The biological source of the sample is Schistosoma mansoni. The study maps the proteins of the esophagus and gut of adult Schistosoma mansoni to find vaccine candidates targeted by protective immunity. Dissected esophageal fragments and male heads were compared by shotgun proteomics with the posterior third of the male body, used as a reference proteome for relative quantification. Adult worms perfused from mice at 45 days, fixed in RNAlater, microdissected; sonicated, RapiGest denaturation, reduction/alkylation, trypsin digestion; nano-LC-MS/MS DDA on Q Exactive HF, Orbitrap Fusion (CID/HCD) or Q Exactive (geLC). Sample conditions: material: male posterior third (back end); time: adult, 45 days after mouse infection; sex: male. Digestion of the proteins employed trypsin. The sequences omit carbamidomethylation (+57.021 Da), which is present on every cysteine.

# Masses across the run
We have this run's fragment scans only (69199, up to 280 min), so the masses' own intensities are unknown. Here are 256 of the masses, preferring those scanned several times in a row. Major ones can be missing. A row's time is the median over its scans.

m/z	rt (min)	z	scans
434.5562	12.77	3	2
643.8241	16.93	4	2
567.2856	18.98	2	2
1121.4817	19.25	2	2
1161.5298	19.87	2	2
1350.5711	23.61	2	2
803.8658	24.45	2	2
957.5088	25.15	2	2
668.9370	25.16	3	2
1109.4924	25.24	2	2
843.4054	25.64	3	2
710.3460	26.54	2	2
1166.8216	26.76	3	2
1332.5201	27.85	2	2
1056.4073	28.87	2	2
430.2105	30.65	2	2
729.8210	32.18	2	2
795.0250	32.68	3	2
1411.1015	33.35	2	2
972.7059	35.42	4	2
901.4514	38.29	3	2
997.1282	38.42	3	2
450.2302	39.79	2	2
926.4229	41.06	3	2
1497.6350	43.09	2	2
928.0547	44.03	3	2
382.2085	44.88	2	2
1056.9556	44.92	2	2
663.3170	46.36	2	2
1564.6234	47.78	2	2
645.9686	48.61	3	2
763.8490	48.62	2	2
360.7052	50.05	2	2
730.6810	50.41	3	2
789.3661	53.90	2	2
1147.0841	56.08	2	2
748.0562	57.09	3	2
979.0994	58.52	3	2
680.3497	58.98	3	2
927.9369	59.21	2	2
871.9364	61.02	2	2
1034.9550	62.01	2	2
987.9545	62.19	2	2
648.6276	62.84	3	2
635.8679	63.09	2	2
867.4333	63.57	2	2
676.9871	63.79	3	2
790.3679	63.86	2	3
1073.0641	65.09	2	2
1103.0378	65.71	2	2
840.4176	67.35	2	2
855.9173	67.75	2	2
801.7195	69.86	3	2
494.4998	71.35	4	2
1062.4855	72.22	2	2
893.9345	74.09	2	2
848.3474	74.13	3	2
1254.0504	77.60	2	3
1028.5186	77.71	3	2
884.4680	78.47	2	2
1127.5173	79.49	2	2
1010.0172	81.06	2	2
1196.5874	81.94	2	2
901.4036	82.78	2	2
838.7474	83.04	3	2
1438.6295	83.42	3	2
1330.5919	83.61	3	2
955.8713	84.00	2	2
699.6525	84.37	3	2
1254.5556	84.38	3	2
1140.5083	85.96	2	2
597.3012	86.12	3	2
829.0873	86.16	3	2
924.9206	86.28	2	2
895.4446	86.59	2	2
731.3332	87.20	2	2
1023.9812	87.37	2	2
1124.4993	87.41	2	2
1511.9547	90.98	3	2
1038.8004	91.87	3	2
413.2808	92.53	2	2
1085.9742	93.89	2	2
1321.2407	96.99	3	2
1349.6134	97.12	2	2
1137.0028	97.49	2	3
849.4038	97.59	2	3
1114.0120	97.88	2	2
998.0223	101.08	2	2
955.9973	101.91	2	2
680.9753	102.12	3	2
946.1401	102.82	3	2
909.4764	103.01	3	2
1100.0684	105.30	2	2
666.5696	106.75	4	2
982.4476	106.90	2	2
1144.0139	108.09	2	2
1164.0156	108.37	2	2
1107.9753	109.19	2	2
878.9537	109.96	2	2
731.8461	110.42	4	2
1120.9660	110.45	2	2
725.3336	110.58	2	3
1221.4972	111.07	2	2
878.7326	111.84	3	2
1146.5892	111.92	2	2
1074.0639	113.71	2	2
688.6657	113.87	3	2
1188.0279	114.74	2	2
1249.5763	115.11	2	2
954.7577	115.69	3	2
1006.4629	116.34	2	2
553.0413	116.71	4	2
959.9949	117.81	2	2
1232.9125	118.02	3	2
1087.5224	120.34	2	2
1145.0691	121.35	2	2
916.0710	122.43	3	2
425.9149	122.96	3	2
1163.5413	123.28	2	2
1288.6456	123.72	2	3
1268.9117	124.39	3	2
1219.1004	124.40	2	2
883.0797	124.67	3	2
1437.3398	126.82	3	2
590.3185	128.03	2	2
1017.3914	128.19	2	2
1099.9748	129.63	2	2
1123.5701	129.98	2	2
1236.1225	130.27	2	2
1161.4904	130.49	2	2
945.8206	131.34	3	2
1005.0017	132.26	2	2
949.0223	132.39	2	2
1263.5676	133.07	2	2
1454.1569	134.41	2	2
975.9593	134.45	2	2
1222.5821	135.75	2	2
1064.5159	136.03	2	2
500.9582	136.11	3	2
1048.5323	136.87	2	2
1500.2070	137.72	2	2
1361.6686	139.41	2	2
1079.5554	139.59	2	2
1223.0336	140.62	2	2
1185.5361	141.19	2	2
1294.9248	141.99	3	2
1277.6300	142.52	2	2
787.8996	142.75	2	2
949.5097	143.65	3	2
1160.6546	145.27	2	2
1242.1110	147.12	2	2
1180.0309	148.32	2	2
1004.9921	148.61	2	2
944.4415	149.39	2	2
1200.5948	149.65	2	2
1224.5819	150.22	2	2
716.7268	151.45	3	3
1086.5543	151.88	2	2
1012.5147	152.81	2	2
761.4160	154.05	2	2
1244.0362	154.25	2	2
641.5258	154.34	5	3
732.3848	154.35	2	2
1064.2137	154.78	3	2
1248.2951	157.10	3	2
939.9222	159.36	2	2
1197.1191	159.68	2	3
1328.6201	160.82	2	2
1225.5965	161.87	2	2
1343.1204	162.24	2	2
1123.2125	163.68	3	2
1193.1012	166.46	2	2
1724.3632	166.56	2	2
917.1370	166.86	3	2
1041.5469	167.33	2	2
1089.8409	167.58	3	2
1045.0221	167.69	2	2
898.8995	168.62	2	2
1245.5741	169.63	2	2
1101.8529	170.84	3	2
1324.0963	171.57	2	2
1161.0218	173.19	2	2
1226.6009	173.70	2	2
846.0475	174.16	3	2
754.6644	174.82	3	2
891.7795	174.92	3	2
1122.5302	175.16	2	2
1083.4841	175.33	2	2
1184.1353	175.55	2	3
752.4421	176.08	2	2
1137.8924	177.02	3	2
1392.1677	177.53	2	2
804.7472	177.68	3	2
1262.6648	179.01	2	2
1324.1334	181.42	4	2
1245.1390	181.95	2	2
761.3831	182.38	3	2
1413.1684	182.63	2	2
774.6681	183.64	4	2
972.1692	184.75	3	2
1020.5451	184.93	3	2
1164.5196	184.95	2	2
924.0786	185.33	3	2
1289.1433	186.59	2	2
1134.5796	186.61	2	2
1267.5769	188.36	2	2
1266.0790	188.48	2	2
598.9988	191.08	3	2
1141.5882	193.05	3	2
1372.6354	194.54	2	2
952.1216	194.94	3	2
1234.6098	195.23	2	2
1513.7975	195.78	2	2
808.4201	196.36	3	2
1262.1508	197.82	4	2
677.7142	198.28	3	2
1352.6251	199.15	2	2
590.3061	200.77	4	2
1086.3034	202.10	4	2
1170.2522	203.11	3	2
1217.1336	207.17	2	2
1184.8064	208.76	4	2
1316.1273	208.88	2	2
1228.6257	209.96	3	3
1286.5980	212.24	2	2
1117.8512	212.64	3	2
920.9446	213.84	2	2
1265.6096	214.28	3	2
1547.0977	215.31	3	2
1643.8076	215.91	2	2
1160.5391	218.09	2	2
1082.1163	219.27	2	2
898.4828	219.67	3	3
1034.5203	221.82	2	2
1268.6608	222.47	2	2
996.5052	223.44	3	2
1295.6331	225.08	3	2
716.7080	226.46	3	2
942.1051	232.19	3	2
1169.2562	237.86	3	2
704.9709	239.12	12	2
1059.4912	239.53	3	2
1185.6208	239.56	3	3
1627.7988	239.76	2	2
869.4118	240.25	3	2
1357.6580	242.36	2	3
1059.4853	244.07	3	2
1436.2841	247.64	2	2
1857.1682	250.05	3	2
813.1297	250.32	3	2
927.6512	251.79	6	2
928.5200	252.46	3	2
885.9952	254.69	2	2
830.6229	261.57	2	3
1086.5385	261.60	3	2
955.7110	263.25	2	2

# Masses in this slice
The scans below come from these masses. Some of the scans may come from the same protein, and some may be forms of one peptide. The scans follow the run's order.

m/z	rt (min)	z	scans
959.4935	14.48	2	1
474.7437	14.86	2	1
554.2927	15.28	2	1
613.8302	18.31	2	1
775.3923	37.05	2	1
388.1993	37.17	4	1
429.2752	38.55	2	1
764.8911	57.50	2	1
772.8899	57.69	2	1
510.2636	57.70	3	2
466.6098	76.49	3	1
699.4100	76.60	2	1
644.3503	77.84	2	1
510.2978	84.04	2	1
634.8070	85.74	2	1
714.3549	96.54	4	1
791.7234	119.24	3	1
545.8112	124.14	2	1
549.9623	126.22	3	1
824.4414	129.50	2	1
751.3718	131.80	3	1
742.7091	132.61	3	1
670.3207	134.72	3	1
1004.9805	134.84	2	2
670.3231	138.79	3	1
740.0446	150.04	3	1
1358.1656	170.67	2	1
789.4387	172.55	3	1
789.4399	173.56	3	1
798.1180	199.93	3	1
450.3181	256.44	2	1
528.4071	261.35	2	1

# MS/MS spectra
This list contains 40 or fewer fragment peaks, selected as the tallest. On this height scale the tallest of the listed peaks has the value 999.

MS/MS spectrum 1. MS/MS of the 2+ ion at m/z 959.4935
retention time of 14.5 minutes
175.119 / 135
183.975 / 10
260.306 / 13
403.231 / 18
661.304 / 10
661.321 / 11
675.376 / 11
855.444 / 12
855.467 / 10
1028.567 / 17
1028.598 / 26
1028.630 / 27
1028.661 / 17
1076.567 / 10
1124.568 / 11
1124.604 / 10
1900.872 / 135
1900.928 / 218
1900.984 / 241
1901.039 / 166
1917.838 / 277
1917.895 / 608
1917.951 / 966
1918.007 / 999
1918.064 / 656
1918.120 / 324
Matched peaks: no ion series assigned
Putative IDs: not identified

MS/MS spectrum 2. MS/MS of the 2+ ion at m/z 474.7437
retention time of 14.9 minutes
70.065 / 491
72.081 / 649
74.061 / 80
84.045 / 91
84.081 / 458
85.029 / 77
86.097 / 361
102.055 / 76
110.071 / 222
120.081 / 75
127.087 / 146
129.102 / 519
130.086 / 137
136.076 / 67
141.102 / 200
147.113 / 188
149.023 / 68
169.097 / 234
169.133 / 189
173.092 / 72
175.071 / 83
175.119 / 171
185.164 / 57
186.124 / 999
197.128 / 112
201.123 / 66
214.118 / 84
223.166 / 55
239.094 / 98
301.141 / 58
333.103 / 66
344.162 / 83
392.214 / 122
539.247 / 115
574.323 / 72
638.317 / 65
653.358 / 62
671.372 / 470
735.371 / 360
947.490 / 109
Matched peaks: imm(P) 70.065, imm(V) 72.081, imm(T) 74.061, imm(K-NH3) 84.081, y(1)-H2O 129.102, y(1)-NH3 130.086, y(1) 147.113, internal VP-CO 169.133, a(2) 186.124, internal VP 197.128, b(2) 214.118, internal PVM(+15.99) 344.162, y(4) 392.214, y(5) 539.247, y(6)-CH4SO 574.323, y(6) 638.317, y(7)-CH4SO 671.372, y(7) 735.371
Putative IDs: {"NVPVM(+15.99)TGSK": "high"}

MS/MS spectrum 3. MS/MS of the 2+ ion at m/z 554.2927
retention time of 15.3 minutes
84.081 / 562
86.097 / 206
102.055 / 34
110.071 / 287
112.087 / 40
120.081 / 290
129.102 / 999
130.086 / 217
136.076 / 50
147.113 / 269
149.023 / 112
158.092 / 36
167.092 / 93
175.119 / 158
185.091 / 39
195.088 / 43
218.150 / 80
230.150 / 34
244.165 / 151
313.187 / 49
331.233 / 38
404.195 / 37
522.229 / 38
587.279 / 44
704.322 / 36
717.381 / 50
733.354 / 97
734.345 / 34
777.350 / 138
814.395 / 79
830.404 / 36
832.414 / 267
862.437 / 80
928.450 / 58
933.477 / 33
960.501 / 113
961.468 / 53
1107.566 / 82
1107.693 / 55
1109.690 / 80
Matched peaks: imm(K-NH3) 84.081, imm(L/I) 86.097, imm(R-NH3) 112.087, imm(F) 120.081, y(1)-H2O 129.102, y(1)-NH3 130.086, y(1) 147.113, y(2) 218.150, y(3) 331.233, y(6) 717.381, b(6) 777.350, y(7)-H2O 814.395, y(7) 832.414, a(8) 933.477, y(8) 960.501, b(8) 961.468
Putative IDs: {"FKDDRDIAK": "high"}

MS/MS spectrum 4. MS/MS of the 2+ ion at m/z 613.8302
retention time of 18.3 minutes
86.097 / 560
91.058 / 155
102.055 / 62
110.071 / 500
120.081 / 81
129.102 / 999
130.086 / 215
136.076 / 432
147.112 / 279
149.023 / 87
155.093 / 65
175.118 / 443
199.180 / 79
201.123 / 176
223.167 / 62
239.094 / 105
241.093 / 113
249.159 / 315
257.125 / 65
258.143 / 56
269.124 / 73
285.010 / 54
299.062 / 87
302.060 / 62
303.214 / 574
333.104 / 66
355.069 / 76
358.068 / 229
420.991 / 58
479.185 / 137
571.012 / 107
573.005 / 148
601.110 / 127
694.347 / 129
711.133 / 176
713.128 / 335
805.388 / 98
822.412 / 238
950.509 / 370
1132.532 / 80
Matched peaks: imm(L/I) 86.097, imm(E) 102.055, imm(F) 120.081, imm(Y) 136.076, y(1) 175.118, a(2) 249.159, y(2) 303.214, y(5) 694.347, y(6)-NH3 805.388, y(6) 822.412, y(7) 950.509
Putative IDs: {"YIKQEFDKR": "high"}

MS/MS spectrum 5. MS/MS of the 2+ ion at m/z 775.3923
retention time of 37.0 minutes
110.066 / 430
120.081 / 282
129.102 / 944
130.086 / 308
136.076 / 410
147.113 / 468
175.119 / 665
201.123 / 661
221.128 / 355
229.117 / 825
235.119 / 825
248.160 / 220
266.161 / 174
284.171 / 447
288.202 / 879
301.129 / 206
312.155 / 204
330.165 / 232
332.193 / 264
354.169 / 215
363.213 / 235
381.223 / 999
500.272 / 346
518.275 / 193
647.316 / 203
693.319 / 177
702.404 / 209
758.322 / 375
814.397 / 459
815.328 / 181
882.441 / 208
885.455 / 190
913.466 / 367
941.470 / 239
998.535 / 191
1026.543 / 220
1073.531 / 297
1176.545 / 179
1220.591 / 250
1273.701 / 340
Matched peaks: imm(F) 120.081, y(1)-H2O 129.102, y(1)-NH3 130.086, y(1) 147.113, a(2) 201.123, b(2) 229.117, y(2)-H2O 266.161, y(2) 284.171, b(3)-H2O 312.155, b(3) 330.165, y(3)-H2O 363.213, y(3) 381.223, y(4)-H2O 500.272, y(4) 518.275, y(6) 702.404, y(9) 1073.531
Putative IDs: {"VETFDQQALHPHK": "high"}

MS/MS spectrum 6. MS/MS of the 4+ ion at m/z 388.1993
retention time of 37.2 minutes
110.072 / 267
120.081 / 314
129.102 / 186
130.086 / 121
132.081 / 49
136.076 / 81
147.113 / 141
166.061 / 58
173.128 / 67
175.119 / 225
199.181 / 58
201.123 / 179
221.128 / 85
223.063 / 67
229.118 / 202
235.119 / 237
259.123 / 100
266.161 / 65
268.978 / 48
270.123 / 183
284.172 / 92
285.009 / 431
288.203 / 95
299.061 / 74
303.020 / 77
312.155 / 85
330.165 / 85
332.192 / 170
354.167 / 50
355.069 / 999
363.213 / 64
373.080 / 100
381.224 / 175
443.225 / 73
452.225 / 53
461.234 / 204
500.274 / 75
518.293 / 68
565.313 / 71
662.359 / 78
Same neutral mass as scan 5, at another charge and at about the same time. The peaks in common include that scan's b(2), b(3), y(1), y(2) and y(3).
Matched peaks: imm(H) 110.072, imm(F) 120.081, y(1)-H2O 129.102, y(1)-NH3 130.086, y(1) 147.113, a(2) 201.123, b(2) 229.118, y(2)-H2O 266.161, y(2) 284.172, b(3)-H2O 312.155, b(3) 330.165, y(3)-H2O 363.213, y(3) 381.224, y(4)-H2O 500.274
Putative IDs: {"VETFDQQALHPHK": "high"}

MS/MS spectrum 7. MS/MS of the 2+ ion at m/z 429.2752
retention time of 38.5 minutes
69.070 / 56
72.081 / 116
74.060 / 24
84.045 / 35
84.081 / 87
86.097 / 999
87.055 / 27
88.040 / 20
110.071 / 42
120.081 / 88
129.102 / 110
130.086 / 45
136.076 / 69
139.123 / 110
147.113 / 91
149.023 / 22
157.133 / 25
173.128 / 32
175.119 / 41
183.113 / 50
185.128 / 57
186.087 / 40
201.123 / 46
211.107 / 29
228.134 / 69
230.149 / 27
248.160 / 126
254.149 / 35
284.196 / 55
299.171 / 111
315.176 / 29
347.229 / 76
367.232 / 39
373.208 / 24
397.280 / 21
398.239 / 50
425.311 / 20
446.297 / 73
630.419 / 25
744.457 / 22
Matched peaks: imm(V) 72.081, imm(T) 74.060, imm(K-NH3) 84.081, imm(L/I) 86.097, imm(N) 87.055, y(1)-H2O 129.102, y(1)-NH3 130.086, y(1) 147.113, internal AI-CO 157.133, internal VT-CO 173.128, internal VT-H2O 183.113, internal AI 185.128, internal NA 186.087, internal VT 201.123, b(2)-NH3 211.107, b(2) 228.134, y(2)-H2O 230.149, y(2) 248.160, internal AIV 284.196, b(3) 299.171, y(3) 347.229, internal NAIV 398.239, y(4) 446.297, y(6) 630.419, y(7) 744.457
Putative IDs: {"INAIVVTK": "high"}

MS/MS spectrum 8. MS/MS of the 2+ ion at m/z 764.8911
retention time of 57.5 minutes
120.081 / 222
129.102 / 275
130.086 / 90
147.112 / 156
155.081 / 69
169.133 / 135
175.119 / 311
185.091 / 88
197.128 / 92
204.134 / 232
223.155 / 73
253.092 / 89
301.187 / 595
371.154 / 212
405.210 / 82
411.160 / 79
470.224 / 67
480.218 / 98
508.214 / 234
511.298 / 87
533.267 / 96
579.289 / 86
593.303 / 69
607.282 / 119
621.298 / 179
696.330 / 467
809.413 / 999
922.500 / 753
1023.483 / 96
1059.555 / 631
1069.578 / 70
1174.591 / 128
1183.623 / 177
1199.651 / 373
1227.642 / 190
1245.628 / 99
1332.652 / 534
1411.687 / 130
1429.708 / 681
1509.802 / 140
Matched peaks: a(2) 169.133, y(1) 175.119, internal PS 185.091, b(2) 197.128, internal DH 253.092, internal PSAD 371.154, y(3) 405.210, internal SADH 411.160, b(5) 470.224, internal PSADH 508.214, y(4) 533.267, a(6) 579.289, b(6) 607.282, internal PSADHI 621.298, y(5) 696.330, y(6) 809.413, y(7) 922.500, y(8) 1059.555, y(9) 1174.591, y(10) 1245.628, y(11) 1332.652, y(12)-H2O 1411.687, y(12) 1429.708
Putative IDs: {"VPSADHIIYQTER": "high"}
Probably mixed in: RGPVTPGVTGFGTPGK (2+, m/z 764.42): y(1) 147.112, y(2) 204.134, y(3) 301.187, b(5) 511.298, b(11) 1069.578, b(13) 1227.642

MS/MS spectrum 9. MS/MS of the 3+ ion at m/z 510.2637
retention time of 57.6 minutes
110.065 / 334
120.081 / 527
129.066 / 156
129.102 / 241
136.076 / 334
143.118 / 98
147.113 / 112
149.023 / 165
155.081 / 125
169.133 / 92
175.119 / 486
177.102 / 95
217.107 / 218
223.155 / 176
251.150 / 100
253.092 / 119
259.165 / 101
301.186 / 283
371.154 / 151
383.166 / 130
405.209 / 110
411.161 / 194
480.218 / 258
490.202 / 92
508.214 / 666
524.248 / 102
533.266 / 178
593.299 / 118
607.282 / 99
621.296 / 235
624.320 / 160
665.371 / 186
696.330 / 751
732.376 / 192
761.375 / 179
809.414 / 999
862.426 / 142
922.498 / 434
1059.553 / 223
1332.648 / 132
Same neutral mass as scan 8, at another charge and at about the same time. Shared peaks include scan 8's y(1), y(3), y(4), y(5), y(6), y(7), y(8) and y(11).
Matched peaks: imm(Y) 136.076, a(2) 169.133, y(1) 175.119, internal HI-CO 223.155, internal HI 251.150, internal DH 253.092, internal PSAD 371.154, y(3) 405.209, internal SADH 411.161, internal PSADH 508.214, y(4) 533.266, b(6) 607.282, internal PSADHI 621.296, y(5) 696.330, y(6) 809.414, y(7) 922.498, y(8) 1059.553, y(11) 1332.648
Putative IDs: {"VPSADHIIYQTER": "high"}

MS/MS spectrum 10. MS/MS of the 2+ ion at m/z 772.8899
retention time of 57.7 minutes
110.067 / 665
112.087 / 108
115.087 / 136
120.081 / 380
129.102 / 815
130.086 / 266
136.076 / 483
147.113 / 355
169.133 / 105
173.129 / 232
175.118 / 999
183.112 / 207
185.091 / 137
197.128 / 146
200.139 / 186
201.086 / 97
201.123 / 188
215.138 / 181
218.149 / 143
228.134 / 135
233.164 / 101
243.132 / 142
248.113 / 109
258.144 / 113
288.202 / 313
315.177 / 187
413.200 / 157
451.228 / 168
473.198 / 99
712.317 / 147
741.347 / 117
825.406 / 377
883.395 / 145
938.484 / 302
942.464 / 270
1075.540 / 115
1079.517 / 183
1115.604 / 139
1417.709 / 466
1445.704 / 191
Matched peaks: no ion series assigned
Putative IDs: no peptide assigned

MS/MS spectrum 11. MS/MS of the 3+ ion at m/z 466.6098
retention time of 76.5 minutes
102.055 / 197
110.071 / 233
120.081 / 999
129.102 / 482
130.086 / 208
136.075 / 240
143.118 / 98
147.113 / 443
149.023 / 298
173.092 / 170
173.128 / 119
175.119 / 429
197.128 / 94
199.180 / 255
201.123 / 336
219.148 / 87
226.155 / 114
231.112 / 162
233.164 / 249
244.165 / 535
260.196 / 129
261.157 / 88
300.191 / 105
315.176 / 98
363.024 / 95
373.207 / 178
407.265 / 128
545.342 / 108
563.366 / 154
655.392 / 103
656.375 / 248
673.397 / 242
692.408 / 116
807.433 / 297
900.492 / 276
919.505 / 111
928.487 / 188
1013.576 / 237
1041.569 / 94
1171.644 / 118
Matched peaks: imm(E) 102.055, imm(F) 120.081, y(1)-H2O 129.102, y(1)-NH3 130.086, y(1) 147.113, a(2) 199.180, y(2)-H2O 226.155, y(2) 244.165, a(9) 1013.576, b(9) 1041.569, y(10) 1171.644
Putative IDs: {"ILFRPEPSTLPK": "fairly high"}

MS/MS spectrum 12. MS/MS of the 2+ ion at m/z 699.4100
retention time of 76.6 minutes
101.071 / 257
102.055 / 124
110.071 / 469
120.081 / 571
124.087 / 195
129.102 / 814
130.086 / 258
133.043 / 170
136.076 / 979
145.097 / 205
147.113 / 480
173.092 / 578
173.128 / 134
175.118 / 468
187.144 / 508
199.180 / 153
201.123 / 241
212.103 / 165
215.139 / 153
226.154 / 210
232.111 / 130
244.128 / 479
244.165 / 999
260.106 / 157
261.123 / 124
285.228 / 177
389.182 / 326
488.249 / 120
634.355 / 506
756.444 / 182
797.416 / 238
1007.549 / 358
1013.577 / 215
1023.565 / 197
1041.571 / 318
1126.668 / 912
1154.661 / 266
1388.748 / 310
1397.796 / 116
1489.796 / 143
The same neutral mass as scan 11, in a different charge state and at about the same time. The peaks in common include that scan's b(9), y(1) and y(2).
Matched peaks: imm(E) 102.055, imm(F) 120.081, y(1)-H2O 129.102, y(1)-NH3 130.086, y(1) 147.113, a(2) 199.180, y(2)-H2O 226.154, y(2) 244.165, y(11)-NH3++ 634.355, b(6) 756.444, y(9)-NH3 1007.549, a(9) 1013.577, b(9)-H2O 1023.565, b(9) 1041.571, a(10) 1126.668, b(10) 1154.661
Putative IDs: {"ILFRPEPSTLPK": "fairly high"}

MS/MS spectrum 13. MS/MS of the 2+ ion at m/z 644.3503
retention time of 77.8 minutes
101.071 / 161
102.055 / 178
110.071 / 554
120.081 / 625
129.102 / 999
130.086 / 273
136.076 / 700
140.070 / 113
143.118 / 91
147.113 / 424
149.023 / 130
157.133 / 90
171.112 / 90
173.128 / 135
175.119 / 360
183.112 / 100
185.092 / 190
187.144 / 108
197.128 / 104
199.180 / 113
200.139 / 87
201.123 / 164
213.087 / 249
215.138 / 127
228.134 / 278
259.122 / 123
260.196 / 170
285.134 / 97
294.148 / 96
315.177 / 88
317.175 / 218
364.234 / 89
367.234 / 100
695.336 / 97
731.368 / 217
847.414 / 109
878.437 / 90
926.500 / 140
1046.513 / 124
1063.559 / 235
Matched peaks: imm(E) 102.055, y(1)-H2O 129.102, y(1)-NH3 130.086, y(1) 147.113, y(2) 260.196, y(9) 1046.513
Putative IDs: {"KLVEDGWAELK": "fairly high"}

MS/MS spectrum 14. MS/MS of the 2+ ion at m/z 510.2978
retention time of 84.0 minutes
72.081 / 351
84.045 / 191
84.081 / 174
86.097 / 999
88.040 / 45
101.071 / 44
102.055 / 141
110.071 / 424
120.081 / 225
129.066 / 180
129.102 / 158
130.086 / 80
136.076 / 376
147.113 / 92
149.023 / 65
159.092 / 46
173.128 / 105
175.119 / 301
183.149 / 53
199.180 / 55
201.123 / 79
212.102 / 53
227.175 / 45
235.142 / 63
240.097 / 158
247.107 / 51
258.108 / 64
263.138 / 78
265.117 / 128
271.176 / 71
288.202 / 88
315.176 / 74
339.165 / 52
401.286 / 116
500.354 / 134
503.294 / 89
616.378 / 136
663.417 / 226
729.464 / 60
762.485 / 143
Matched peaks: imm(V) 72.081, imm(E-H2O) 84.045, imm(L/I) 86.097, imm(Q) 101.071, a(1) 102.055, imm(Y) 136.076, y(1) 175.119, internal LL-CO 199.180, internal LL 227.175, internal VY-CO 235.142, b(2)-H2O 240.097, b(2) 258.108, internal VY 263.138, y(2)-NH3 271.176, y(2) 288.202, b(3)-H2O 339.165, y(3) 401.286, y(4) 500.354, y(5) 663.417, y(6) 762.485
Putative IDs: {"EQVYVLLR": "high"}

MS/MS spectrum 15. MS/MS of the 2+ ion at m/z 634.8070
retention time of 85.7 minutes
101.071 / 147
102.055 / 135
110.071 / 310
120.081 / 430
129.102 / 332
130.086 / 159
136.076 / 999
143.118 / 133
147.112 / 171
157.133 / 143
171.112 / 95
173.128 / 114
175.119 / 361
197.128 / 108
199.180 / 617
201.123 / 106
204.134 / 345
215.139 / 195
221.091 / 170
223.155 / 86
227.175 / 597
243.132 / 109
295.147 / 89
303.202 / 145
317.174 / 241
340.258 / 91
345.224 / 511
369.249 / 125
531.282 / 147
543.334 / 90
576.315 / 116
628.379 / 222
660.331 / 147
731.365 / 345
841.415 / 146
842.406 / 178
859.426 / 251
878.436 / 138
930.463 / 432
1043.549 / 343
Matched peaks: imm(Q) 101.071, y(1)-H2O 129.102, y(1)-NH3 130.086, imm(Y) 136.076, y(1) 147.112, y(2) 204.134, b(2) 221.091, y(3) 303.202, y(5) 576.315
Putative IDs: {"YGGTWQCIVGK": "high"}
Probably mixed in: ILLAQAEADGIR (2+, m/z 635.36): y(1) 175.119, b(2) 227.175, b(3) 340.258, y(3) 345.224, y(6) 660.331, y(7) 731.365, y(8) 859.426, y(9) 930.463, y(10) 1043.549

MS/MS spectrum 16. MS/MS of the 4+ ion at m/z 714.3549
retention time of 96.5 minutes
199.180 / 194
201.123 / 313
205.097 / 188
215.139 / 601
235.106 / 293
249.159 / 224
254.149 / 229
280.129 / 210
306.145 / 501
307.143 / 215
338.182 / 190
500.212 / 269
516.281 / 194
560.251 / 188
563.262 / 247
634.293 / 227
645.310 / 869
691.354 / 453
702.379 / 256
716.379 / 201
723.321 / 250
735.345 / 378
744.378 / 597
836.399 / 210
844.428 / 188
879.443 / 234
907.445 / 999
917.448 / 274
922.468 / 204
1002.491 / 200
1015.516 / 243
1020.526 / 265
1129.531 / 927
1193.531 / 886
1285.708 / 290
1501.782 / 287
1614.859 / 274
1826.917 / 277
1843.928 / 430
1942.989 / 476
Matched peaks: no ion series assigned
Putative IDs: unknown

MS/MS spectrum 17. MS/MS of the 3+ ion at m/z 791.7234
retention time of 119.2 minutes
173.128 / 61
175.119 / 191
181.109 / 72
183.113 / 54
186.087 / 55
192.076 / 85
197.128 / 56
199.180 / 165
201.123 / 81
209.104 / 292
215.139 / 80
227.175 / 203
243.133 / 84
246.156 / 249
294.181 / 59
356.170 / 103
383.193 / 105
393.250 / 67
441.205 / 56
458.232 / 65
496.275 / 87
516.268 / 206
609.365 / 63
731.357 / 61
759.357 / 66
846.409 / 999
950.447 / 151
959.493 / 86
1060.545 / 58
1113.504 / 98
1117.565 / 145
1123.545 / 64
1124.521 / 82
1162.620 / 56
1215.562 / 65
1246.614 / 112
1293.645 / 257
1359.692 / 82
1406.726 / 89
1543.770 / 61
Matched peaks: y(1) 175.119, a(2) 181.109, b(2) 209.104, b(3) 356.170, a(7) 731.357, b(7) 759.357, y(9) 1123.545, y(11) 1293.645, y(12) 1406.726, y(13) 1543.770
Putative IDs: {"AHFFAGQAHLGLNQYEEALTR": "fairly high"}

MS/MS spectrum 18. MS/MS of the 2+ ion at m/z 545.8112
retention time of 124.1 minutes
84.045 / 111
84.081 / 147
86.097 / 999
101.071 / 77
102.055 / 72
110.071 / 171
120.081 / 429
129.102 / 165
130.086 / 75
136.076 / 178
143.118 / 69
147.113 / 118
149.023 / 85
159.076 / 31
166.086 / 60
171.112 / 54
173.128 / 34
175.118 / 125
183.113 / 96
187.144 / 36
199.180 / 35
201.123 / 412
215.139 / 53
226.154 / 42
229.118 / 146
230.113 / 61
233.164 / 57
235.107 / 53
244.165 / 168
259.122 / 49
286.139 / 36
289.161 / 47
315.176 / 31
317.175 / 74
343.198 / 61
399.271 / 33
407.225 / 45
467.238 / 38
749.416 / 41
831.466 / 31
Matched peaks: imm(K-NH3) 84.081, imm(L/I) 86.097, y(1)-H2O 129.102, y(1)-NH3 130.086, imm(Y) 136.076, y(1) 147.113, internal SA 159.076, a(2) 201.123, y(2)-H2O 226.154, b(2) 229.118, internal SAA 230.113, y(2) 244.165, internal LSAA 343.198, y(3) 407.225, y(7) 749.416
Putative IDs: {"DLLSAALYPK": "high"}

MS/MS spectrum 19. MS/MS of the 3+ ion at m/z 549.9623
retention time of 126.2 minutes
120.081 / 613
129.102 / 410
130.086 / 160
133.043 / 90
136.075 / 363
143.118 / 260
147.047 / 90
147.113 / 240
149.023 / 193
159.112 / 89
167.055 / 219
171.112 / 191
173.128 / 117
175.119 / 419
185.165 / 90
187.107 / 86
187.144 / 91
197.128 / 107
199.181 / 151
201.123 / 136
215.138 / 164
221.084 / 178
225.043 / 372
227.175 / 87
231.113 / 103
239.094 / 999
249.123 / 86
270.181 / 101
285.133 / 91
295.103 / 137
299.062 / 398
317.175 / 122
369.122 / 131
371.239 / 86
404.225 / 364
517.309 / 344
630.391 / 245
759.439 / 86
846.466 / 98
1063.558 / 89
Matched peaks: imm(F) 120.081, a(2) 143.118, b(2) 171.112, y(1) 175.119, b(3) 270.181, y(3) 404.225, y(4) 517.309, y(5) 630.391, y(6) 759.439, y(7) 846.466
Putative IDs: {"AVVAQFDASELITQR": "high"}

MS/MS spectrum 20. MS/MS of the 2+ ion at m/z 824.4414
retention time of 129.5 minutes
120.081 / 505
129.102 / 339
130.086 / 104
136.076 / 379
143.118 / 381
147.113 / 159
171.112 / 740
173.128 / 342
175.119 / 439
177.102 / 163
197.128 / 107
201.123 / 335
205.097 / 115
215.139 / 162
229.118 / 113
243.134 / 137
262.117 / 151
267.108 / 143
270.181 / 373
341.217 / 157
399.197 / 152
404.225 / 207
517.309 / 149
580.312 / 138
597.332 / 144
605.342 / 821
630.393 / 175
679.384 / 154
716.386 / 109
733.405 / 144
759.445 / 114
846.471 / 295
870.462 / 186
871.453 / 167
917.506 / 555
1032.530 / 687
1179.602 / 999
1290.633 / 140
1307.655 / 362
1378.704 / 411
The same neutral mass as scan 19, at another charge, but 3 min later. Shared peaks include that scan's b(2), b(3), y(1), y(3), y(4), y(5) and y(7).
Matched peaks: imm(F) 120.081, a(2) 143.118, b(2) 171.112, y(1) 175.119, internal IT-H2O 197.128, internal IT 215.139, internal EL 243.134, b(3) 270.181, b(4) 341.217, y(3) 404.225, y(4) 517.309, y(5) 630.393, y(7) 846.471, y(8) 917.506, y(9) 1032.530, y(10) 1179.602, y(11)-NH3 1290.633, y(11) 1307.655, y(12) 1378.704
Putative IDs: {"AVVAQFDASELITQR": "high"}

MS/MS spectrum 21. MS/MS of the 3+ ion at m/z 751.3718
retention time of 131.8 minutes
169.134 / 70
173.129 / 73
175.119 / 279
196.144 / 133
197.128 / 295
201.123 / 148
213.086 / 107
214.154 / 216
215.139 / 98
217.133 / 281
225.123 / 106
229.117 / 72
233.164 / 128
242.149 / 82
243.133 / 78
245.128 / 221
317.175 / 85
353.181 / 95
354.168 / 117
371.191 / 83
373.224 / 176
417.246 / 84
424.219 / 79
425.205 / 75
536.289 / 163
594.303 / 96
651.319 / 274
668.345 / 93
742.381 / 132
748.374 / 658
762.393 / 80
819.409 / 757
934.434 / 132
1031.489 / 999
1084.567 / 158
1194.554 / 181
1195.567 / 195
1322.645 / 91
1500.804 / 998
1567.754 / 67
Matched peaks: y(1) 175.119, internal PD 213.086, a(2) 214.154, internal IE-CO 215.139, internal PF-CO 217.133, b(2)-NH3 225.123, b(2) 242.149, internal IE 243.133, internal PF 245.128, b(3)-H2O 353.181, b(3)-NH3 354.168, b(3) 371.191, internal PFK 373.224, b(4)-H2O 424.219, b(4)-NH3 425.205, internal PFKY 536.289, y(6) 594.303, y(7) 651.319, b(6)-H2O 668.345, y(8) 748.374, y(9) 819.409, y(10) 934.434, y(11) 1031.489, y(12) 1194.554, y(12) iso1 1195.567, y(13) 1322.645
Putative IDs: {"QIEAPFPFKYPDAPGGAAYGR": "high"}

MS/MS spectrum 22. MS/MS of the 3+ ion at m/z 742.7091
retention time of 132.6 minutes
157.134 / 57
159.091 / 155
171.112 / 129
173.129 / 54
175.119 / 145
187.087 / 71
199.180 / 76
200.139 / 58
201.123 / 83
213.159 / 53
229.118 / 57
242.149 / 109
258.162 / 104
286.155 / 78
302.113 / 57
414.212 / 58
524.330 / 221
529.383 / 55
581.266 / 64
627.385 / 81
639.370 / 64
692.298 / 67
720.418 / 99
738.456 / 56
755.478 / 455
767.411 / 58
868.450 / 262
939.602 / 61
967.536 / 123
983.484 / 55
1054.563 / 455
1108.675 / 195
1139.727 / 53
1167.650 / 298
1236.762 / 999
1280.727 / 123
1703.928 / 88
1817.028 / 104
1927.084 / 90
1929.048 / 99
Matched peaks: imm(W) 159.091, y(1) 175.119, a(2) 258.162, b(2) 286.155, y(4) 524.330, y(5) 639.370, y(6) 767.411, y(7) 868.450, y(8) 967.536, y(9) 1054.563, y(10) 1167.650, y(11) 1280.727
Putative IDs: {"VWDANSGSELLSVTQDHIVR": "high"}

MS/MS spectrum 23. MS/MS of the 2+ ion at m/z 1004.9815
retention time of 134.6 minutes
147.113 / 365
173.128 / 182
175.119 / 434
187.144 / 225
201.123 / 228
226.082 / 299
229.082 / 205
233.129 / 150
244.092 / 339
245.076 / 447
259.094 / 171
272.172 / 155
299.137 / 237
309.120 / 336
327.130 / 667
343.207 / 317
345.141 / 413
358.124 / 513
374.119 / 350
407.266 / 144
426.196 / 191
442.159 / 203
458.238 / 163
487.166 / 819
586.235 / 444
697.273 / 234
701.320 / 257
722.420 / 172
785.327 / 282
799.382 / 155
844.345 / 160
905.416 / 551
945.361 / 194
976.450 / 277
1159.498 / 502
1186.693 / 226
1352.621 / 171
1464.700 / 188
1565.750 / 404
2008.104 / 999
Matched peaks: y(1) 147.113, b(2)-H2O 226.082, b(2) 244.092, b(3)-H2O 327.130, b(3) 345.141, y(3) 407.266, b(4)-H2O 426.196, y(12) 1464.700, y(13) 1565.750
Putative IDs: {"ENTVTIDDDHFTVDFIK": "fairly high"}

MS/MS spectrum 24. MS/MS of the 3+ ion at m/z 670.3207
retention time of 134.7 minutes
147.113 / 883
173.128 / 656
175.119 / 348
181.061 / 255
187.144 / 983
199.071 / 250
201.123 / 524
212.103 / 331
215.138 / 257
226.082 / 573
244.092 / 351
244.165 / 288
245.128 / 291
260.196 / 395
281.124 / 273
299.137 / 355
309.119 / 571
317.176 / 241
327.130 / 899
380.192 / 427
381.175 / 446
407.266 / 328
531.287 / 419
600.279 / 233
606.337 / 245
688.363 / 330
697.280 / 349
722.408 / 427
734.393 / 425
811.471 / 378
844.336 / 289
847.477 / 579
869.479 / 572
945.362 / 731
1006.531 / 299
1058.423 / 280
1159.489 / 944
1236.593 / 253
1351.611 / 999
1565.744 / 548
Same neutral mass as scan 23, in a different charge state and at about the same time. Shared peaks include that scan's b(2), y(1), y(3) and y(13).
Matched peaks: y(1) 147.113, b(2)-H2O 226.082, b(2) 244.092, y(2) 260.196, b(3)-H2O 327.130, y(3) 407.266, y(6) 722.408, y(7) 869.479, y(8) 1006.531, y(10) 1236.593, y(11) 1351.611, y(13) 1565.744
Putative IDs: {"ENTVTIDDDHFTVDFIK": "high"}

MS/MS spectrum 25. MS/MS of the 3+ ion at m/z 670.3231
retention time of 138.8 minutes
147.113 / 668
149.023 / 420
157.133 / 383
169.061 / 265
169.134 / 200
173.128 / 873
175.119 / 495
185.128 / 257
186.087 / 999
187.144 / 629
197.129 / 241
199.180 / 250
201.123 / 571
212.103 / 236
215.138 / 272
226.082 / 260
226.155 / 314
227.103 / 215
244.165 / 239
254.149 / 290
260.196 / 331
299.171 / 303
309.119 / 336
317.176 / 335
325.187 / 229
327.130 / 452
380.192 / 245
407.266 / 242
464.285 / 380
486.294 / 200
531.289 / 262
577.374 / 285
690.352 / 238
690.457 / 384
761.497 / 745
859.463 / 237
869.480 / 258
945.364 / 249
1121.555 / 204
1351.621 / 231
Same precursor as scan 24, but 4 min later. Shared peaks include scan 24's y(1), y(2), y(3), y(7) and y(11).
Matched peaks: y(1) 147.113, b(2)-H2O 226.082, y(2) 260.196, b(3)-H2O 327.130, y(3) 407.266, y(7) 869.480, y(9) 1121.555, y(11) 1351.621
Putative IDs: {"ENTVTIDDDHFTVDFIK": "fairly high"}

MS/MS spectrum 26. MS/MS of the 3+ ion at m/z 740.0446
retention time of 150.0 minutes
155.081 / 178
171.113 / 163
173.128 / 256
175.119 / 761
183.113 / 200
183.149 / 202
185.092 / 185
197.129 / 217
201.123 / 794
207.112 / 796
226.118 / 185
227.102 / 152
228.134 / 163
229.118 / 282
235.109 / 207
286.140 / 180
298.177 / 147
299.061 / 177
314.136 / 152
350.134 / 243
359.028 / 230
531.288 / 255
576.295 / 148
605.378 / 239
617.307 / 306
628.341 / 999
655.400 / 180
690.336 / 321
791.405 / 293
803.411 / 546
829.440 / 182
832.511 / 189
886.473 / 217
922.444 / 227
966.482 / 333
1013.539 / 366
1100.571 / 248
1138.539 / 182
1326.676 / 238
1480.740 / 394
Matched peaks: a(2) 173.128, b(2)-H2O 183.113, b(2) 201.123, internal SPI 298.177, internal SPE 314.136, y(5) 617.307, y(7) 803.411, y(9) 1013.539, y(10) 1100.571, y(12) 1326.676
Putative IDs: {"ISVYDLNSPESPISVFEGHK": "fairly high"}
Probably mixed in: DLYSNTVLSGGSTMYPGIADR (3+, m/z 739.69): y(1) 175.119, b(2) 229.118, y(5) 531.288, y(6) 628.341, y(7) 791.405, y(8) 922.444

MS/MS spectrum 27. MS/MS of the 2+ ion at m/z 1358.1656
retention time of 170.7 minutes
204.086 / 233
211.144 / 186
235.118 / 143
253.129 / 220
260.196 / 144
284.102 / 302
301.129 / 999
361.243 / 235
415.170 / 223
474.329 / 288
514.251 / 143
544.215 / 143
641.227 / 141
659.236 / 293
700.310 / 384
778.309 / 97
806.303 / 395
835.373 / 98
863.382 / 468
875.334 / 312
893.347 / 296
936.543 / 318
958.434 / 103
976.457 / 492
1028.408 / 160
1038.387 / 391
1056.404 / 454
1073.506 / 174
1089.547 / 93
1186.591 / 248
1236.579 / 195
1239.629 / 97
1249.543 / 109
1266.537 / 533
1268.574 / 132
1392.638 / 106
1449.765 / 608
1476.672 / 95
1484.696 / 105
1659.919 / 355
Matched peaks: internal PI 211.144, y(2) 260.196, b(2) 301.129, y(3) 361.243, b(3) 415.170, y(4) 474.329, internal PITSD 514.251, b(4) 544.215, b(5)-H2O 641.227, b(5) 659.236, a(6) 778.309, b(6) 806.303, b(7)-H2O 875.334, b(7) 893.347, y(8) 936.543, a(8) 1028.408, b(8)-H2O 1038.387, b(8) 1056.404, y(11) 1239.629, b(10) 1266.537, y(13) 1449.765, b(12) 1476.672, y(15) 1659.919
Putative IDs: {"YHNEDFSYPIPITSDGEYILTLK": "high"}

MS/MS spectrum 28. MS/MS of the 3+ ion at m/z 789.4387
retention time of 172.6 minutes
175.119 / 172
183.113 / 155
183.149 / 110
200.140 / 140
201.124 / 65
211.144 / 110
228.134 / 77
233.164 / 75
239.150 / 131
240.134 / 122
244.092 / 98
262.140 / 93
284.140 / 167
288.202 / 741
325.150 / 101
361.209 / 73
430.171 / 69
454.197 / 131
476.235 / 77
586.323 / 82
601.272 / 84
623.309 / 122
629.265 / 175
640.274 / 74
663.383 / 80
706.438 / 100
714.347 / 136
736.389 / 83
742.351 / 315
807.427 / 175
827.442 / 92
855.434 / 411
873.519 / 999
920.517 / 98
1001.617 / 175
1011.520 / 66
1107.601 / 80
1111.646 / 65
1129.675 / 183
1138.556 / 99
Matched peaks: y(1) 175.119, internal IP-CO 183.149, internal VQ-CO 200.140, internal IP 211.144, internal VQ 228.134, b(3) 244.092, internal PW 284.140, y(2) 288.202, internal PIIFD 586.323, a(6) 601.272, b(6) 629.265, y(5) 663.383, b(7) 742.351, a(8) 827.442, b(8) 855.434, y(7) 873.519, y(8) 1001.617, y(9) 1129.675, b(10) 1138.556
Putative IDs: {"GEGTHFIIPWVQKPIIFDIR": "high"}

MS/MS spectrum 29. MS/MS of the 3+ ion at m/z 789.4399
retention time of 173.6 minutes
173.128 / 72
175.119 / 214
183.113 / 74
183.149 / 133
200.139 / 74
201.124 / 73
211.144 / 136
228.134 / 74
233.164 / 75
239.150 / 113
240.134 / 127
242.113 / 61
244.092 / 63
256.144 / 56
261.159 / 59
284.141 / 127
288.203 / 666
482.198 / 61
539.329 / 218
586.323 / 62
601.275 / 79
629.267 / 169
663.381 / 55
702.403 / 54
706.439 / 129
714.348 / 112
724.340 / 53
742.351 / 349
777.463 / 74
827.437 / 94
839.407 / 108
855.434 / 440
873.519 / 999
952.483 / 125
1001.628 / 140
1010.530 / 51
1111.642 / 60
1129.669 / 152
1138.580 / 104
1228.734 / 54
Same precursor as scan 28. The peaks in common include that scan's b(6), b(7), b(8), y(1), y(2), y(5), y(7) and y(9).
Matched peaks: y(1) 175.119, internal IP-CO 183.149, internal VQ-CO 200.139, internal IP 211.144, internal VQ 228.134, internal FI-CO 233.164, b(3) 244.092, internal PW-CO 256.144, internal FI 261.159, internal PW 284.141, y(2) 288.203, b(5) 482.198, internal PIIFD 586.323, a(6) 601.275, b(6) 629.267, y(5) 663.381, b(7)-H2O 724.340, b(7) 742.351, a(8) 827.437, b(8) 855.434, y(7) 873.519, b(9) 952.483, y(9) 1129.669, y(10) 1228.734
Putative IDs: {"GEGTHFIIPWVQKPIIFDIR": "high"}

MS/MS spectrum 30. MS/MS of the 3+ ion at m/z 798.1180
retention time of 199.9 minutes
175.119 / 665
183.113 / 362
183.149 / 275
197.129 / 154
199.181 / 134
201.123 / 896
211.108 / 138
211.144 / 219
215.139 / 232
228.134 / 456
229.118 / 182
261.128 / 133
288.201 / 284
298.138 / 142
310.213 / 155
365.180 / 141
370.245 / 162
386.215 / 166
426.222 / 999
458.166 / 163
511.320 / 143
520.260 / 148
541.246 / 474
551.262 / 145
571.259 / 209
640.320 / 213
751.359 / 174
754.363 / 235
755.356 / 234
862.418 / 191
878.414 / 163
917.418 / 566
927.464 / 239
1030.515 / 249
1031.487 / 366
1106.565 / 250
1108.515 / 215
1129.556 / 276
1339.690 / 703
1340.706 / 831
Matched peaks: y(1) 175.119, internal SI-H2O 183.113, internal LP-CO 183.149, internal SI 201.123, internal LP 211.144, b(3) 228.134, internal PLV 310.213, y(4) 426.222, b(6) 511.320, y(5) 541.246, y(6) 640.320, y(7) 754.363, y(8) 917.418, y(9) 1030.515, y(10) 1129.556, y(12) 1339.690
Putative IDs: {"AGVGLLAASSILPLVLYNVDGGHR": "fairly high"}

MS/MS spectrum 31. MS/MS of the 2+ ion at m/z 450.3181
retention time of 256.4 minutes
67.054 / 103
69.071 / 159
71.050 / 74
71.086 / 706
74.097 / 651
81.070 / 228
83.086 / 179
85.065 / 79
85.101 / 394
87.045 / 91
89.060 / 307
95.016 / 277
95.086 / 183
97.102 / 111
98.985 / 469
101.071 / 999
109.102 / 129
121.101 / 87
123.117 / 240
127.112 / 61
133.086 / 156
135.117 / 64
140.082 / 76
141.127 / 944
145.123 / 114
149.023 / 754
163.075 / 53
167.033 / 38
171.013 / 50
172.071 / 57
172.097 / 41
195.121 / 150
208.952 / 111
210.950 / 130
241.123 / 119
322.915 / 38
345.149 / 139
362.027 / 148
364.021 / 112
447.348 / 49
Matched peaks: no ion series assigned
Putative IDs: {"LAIIIKTK": "very low"}

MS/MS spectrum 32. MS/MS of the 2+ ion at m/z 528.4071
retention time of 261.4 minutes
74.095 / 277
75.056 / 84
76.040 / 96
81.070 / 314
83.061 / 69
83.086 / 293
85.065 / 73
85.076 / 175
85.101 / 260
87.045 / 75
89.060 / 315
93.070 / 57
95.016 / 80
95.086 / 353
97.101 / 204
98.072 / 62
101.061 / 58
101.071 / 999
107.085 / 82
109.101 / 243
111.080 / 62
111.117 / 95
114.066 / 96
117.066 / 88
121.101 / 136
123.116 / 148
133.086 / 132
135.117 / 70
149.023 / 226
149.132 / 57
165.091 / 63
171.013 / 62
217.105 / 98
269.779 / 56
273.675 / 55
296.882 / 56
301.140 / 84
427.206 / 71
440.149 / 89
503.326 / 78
Matched peaks: no ion series assigned
Putative IDs: no reliable match

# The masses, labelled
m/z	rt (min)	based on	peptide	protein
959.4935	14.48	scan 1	unknown	-
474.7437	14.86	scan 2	NVPVM(+15.99)TGSK	Prohibitin (A0A5K4FC32)
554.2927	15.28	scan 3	FKDDRDIAK	Dynein light chain (A0A5K4FAR3)
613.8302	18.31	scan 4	YIKQEFDKR	Dynein light chain (A0A5K4FAR3)
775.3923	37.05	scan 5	VETFDQQALHPHK	Malectin domain-containing protein (A0A5K4F9E9)
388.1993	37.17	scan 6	VETFDQQALHPHK	Malectin domain-containing protein (A0A5K4F9E9)
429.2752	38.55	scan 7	INAIVVTK	Malectin domain-containing protein (A0A5K4F9E9)
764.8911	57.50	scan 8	VPSADHIIYQTER	Malectin domain-containing protein (A0A5K4F9E9)
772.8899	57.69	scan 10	unknown	-
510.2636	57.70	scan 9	VPSADHIIYQTER	Malectin domain-containing protein (A0A5K4F9E9)
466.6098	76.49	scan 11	ILFRPEPSTLPK	Prohibitin (A0A5K4FC32)
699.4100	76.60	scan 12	ILFRPEPSTLPK	Prohibitin (A0A5K4FC32)
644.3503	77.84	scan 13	KLVEDGWAELK	NADH dehydrogenase [ubiquinone] 1 beta subcomplex subunit 9 (G4VNA0)
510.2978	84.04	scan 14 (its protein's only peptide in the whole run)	EQVYVLLR	Enhancer of rudimentary homolog (G4VJD9) (rests on one peptide)
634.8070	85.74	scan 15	YGGTWQCIVGK	Dynein light chain (A0A5K4FAR3)
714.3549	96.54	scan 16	unknown	-
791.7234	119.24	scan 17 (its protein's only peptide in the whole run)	AHFFAGQAHLGLNQYEEALTR	E3 ubiquitin-protein ligase CHIP (A0A3Q0KS20) (rests on one peptide)
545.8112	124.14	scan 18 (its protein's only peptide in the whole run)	DLLSAALYPK	Pyruvate carboxylase (A0A3Q0KND4) (rests on one peptide)
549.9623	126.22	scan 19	AVVAQFDASELITQR	Prohibitin (A0A5K4FC32)
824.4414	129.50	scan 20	AVVAQFDASELITQR	Prohibitin (A0A5K4FC32)
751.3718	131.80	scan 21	QIEAPFPFKYPDAPGGAAYGR	NADH dehydrogenase [ubiquinone] 1 beta subcomplex subunit 9 (G4VNA0)
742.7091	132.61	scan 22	VWDANSGSELLSVTQDHIVR	Serine-threonine kinase receptor-associated protein (C4QMI1)
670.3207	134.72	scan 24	ENTVTIDDDHFTVDFIK	Malectin domain-containing protein (A0A5K4F9E9)
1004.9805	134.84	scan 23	ENTVTIDDDHFTVDFIK	Malectin domain-containing protein (A0A5K4F9E9)
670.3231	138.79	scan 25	ENTVTIDDDHFTVDFIK	Malectin domain-containing protein (A0A5K4F9E9)
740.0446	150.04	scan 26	ISVYDLNSPESPISVFEGHK	Serine-threonine kinase receptor-associated protein (C4QMI1)
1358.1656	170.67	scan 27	YHNEDFSYPIPITSDGEYILTLK	Malectin domain-containing protein (A0A5K4F9E9)
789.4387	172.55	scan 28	GEGTHFIIPWVQKPIIFDIR	Prohibitin (A0A5K4FC32)
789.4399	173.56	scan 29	GEGTHFIIPWVQKPIIFDIR	Prohibitin (A0A5K4FC32)
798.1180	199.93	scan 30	AGVGLLAASSILPLVLYNVDGGHR	Prohibitin (A0A5K4FC32)
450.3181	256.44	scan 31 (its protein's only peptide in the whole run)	LAIIIKTK (only a guess)	B-block_TFIIIC domain-containing protein (A0A5K4FCK9), if the peptide is right (rests on one peptide)
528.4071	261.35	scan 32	unknown	-

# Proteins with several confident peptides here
- Scans 2, 11, 12, 19, 20, 28, 29 and 30: 5 peptides of Prohibitin (A0A5K4FC32). These scans cover residues 12-35, 51-70, 75-83, 94-105 and 129-143 of its 274 residues.
- Scans 3, 4 and 15: 3 peptides of Dynein light chain (A0A5K4FAR3). These scans cover residues 34-62 of its 92 residues.
- Scans 5, 6, 7, 8, 9, 23, 24, 25 and 27: 5 peptides of Malectin domain-containing protein (A0A5K4F9E9). These scans cover residues 16-51, 108-124, 132-139 and 154-166 of its 226 residues.
- Scans 13 and 21: 2 peptides of NADH dehydrogenase [ubiquinone] 1 beta subcomplex subunit 9 (G4VNA0). These scans cover residues 67-98 of its 148 residues.
- Scans 22 and 26: 2 peptides of Serine-threonine kinase receptor-associated protein (C4QMI1). These scans cover residues 87-106 and 128-147 of its 366 residues.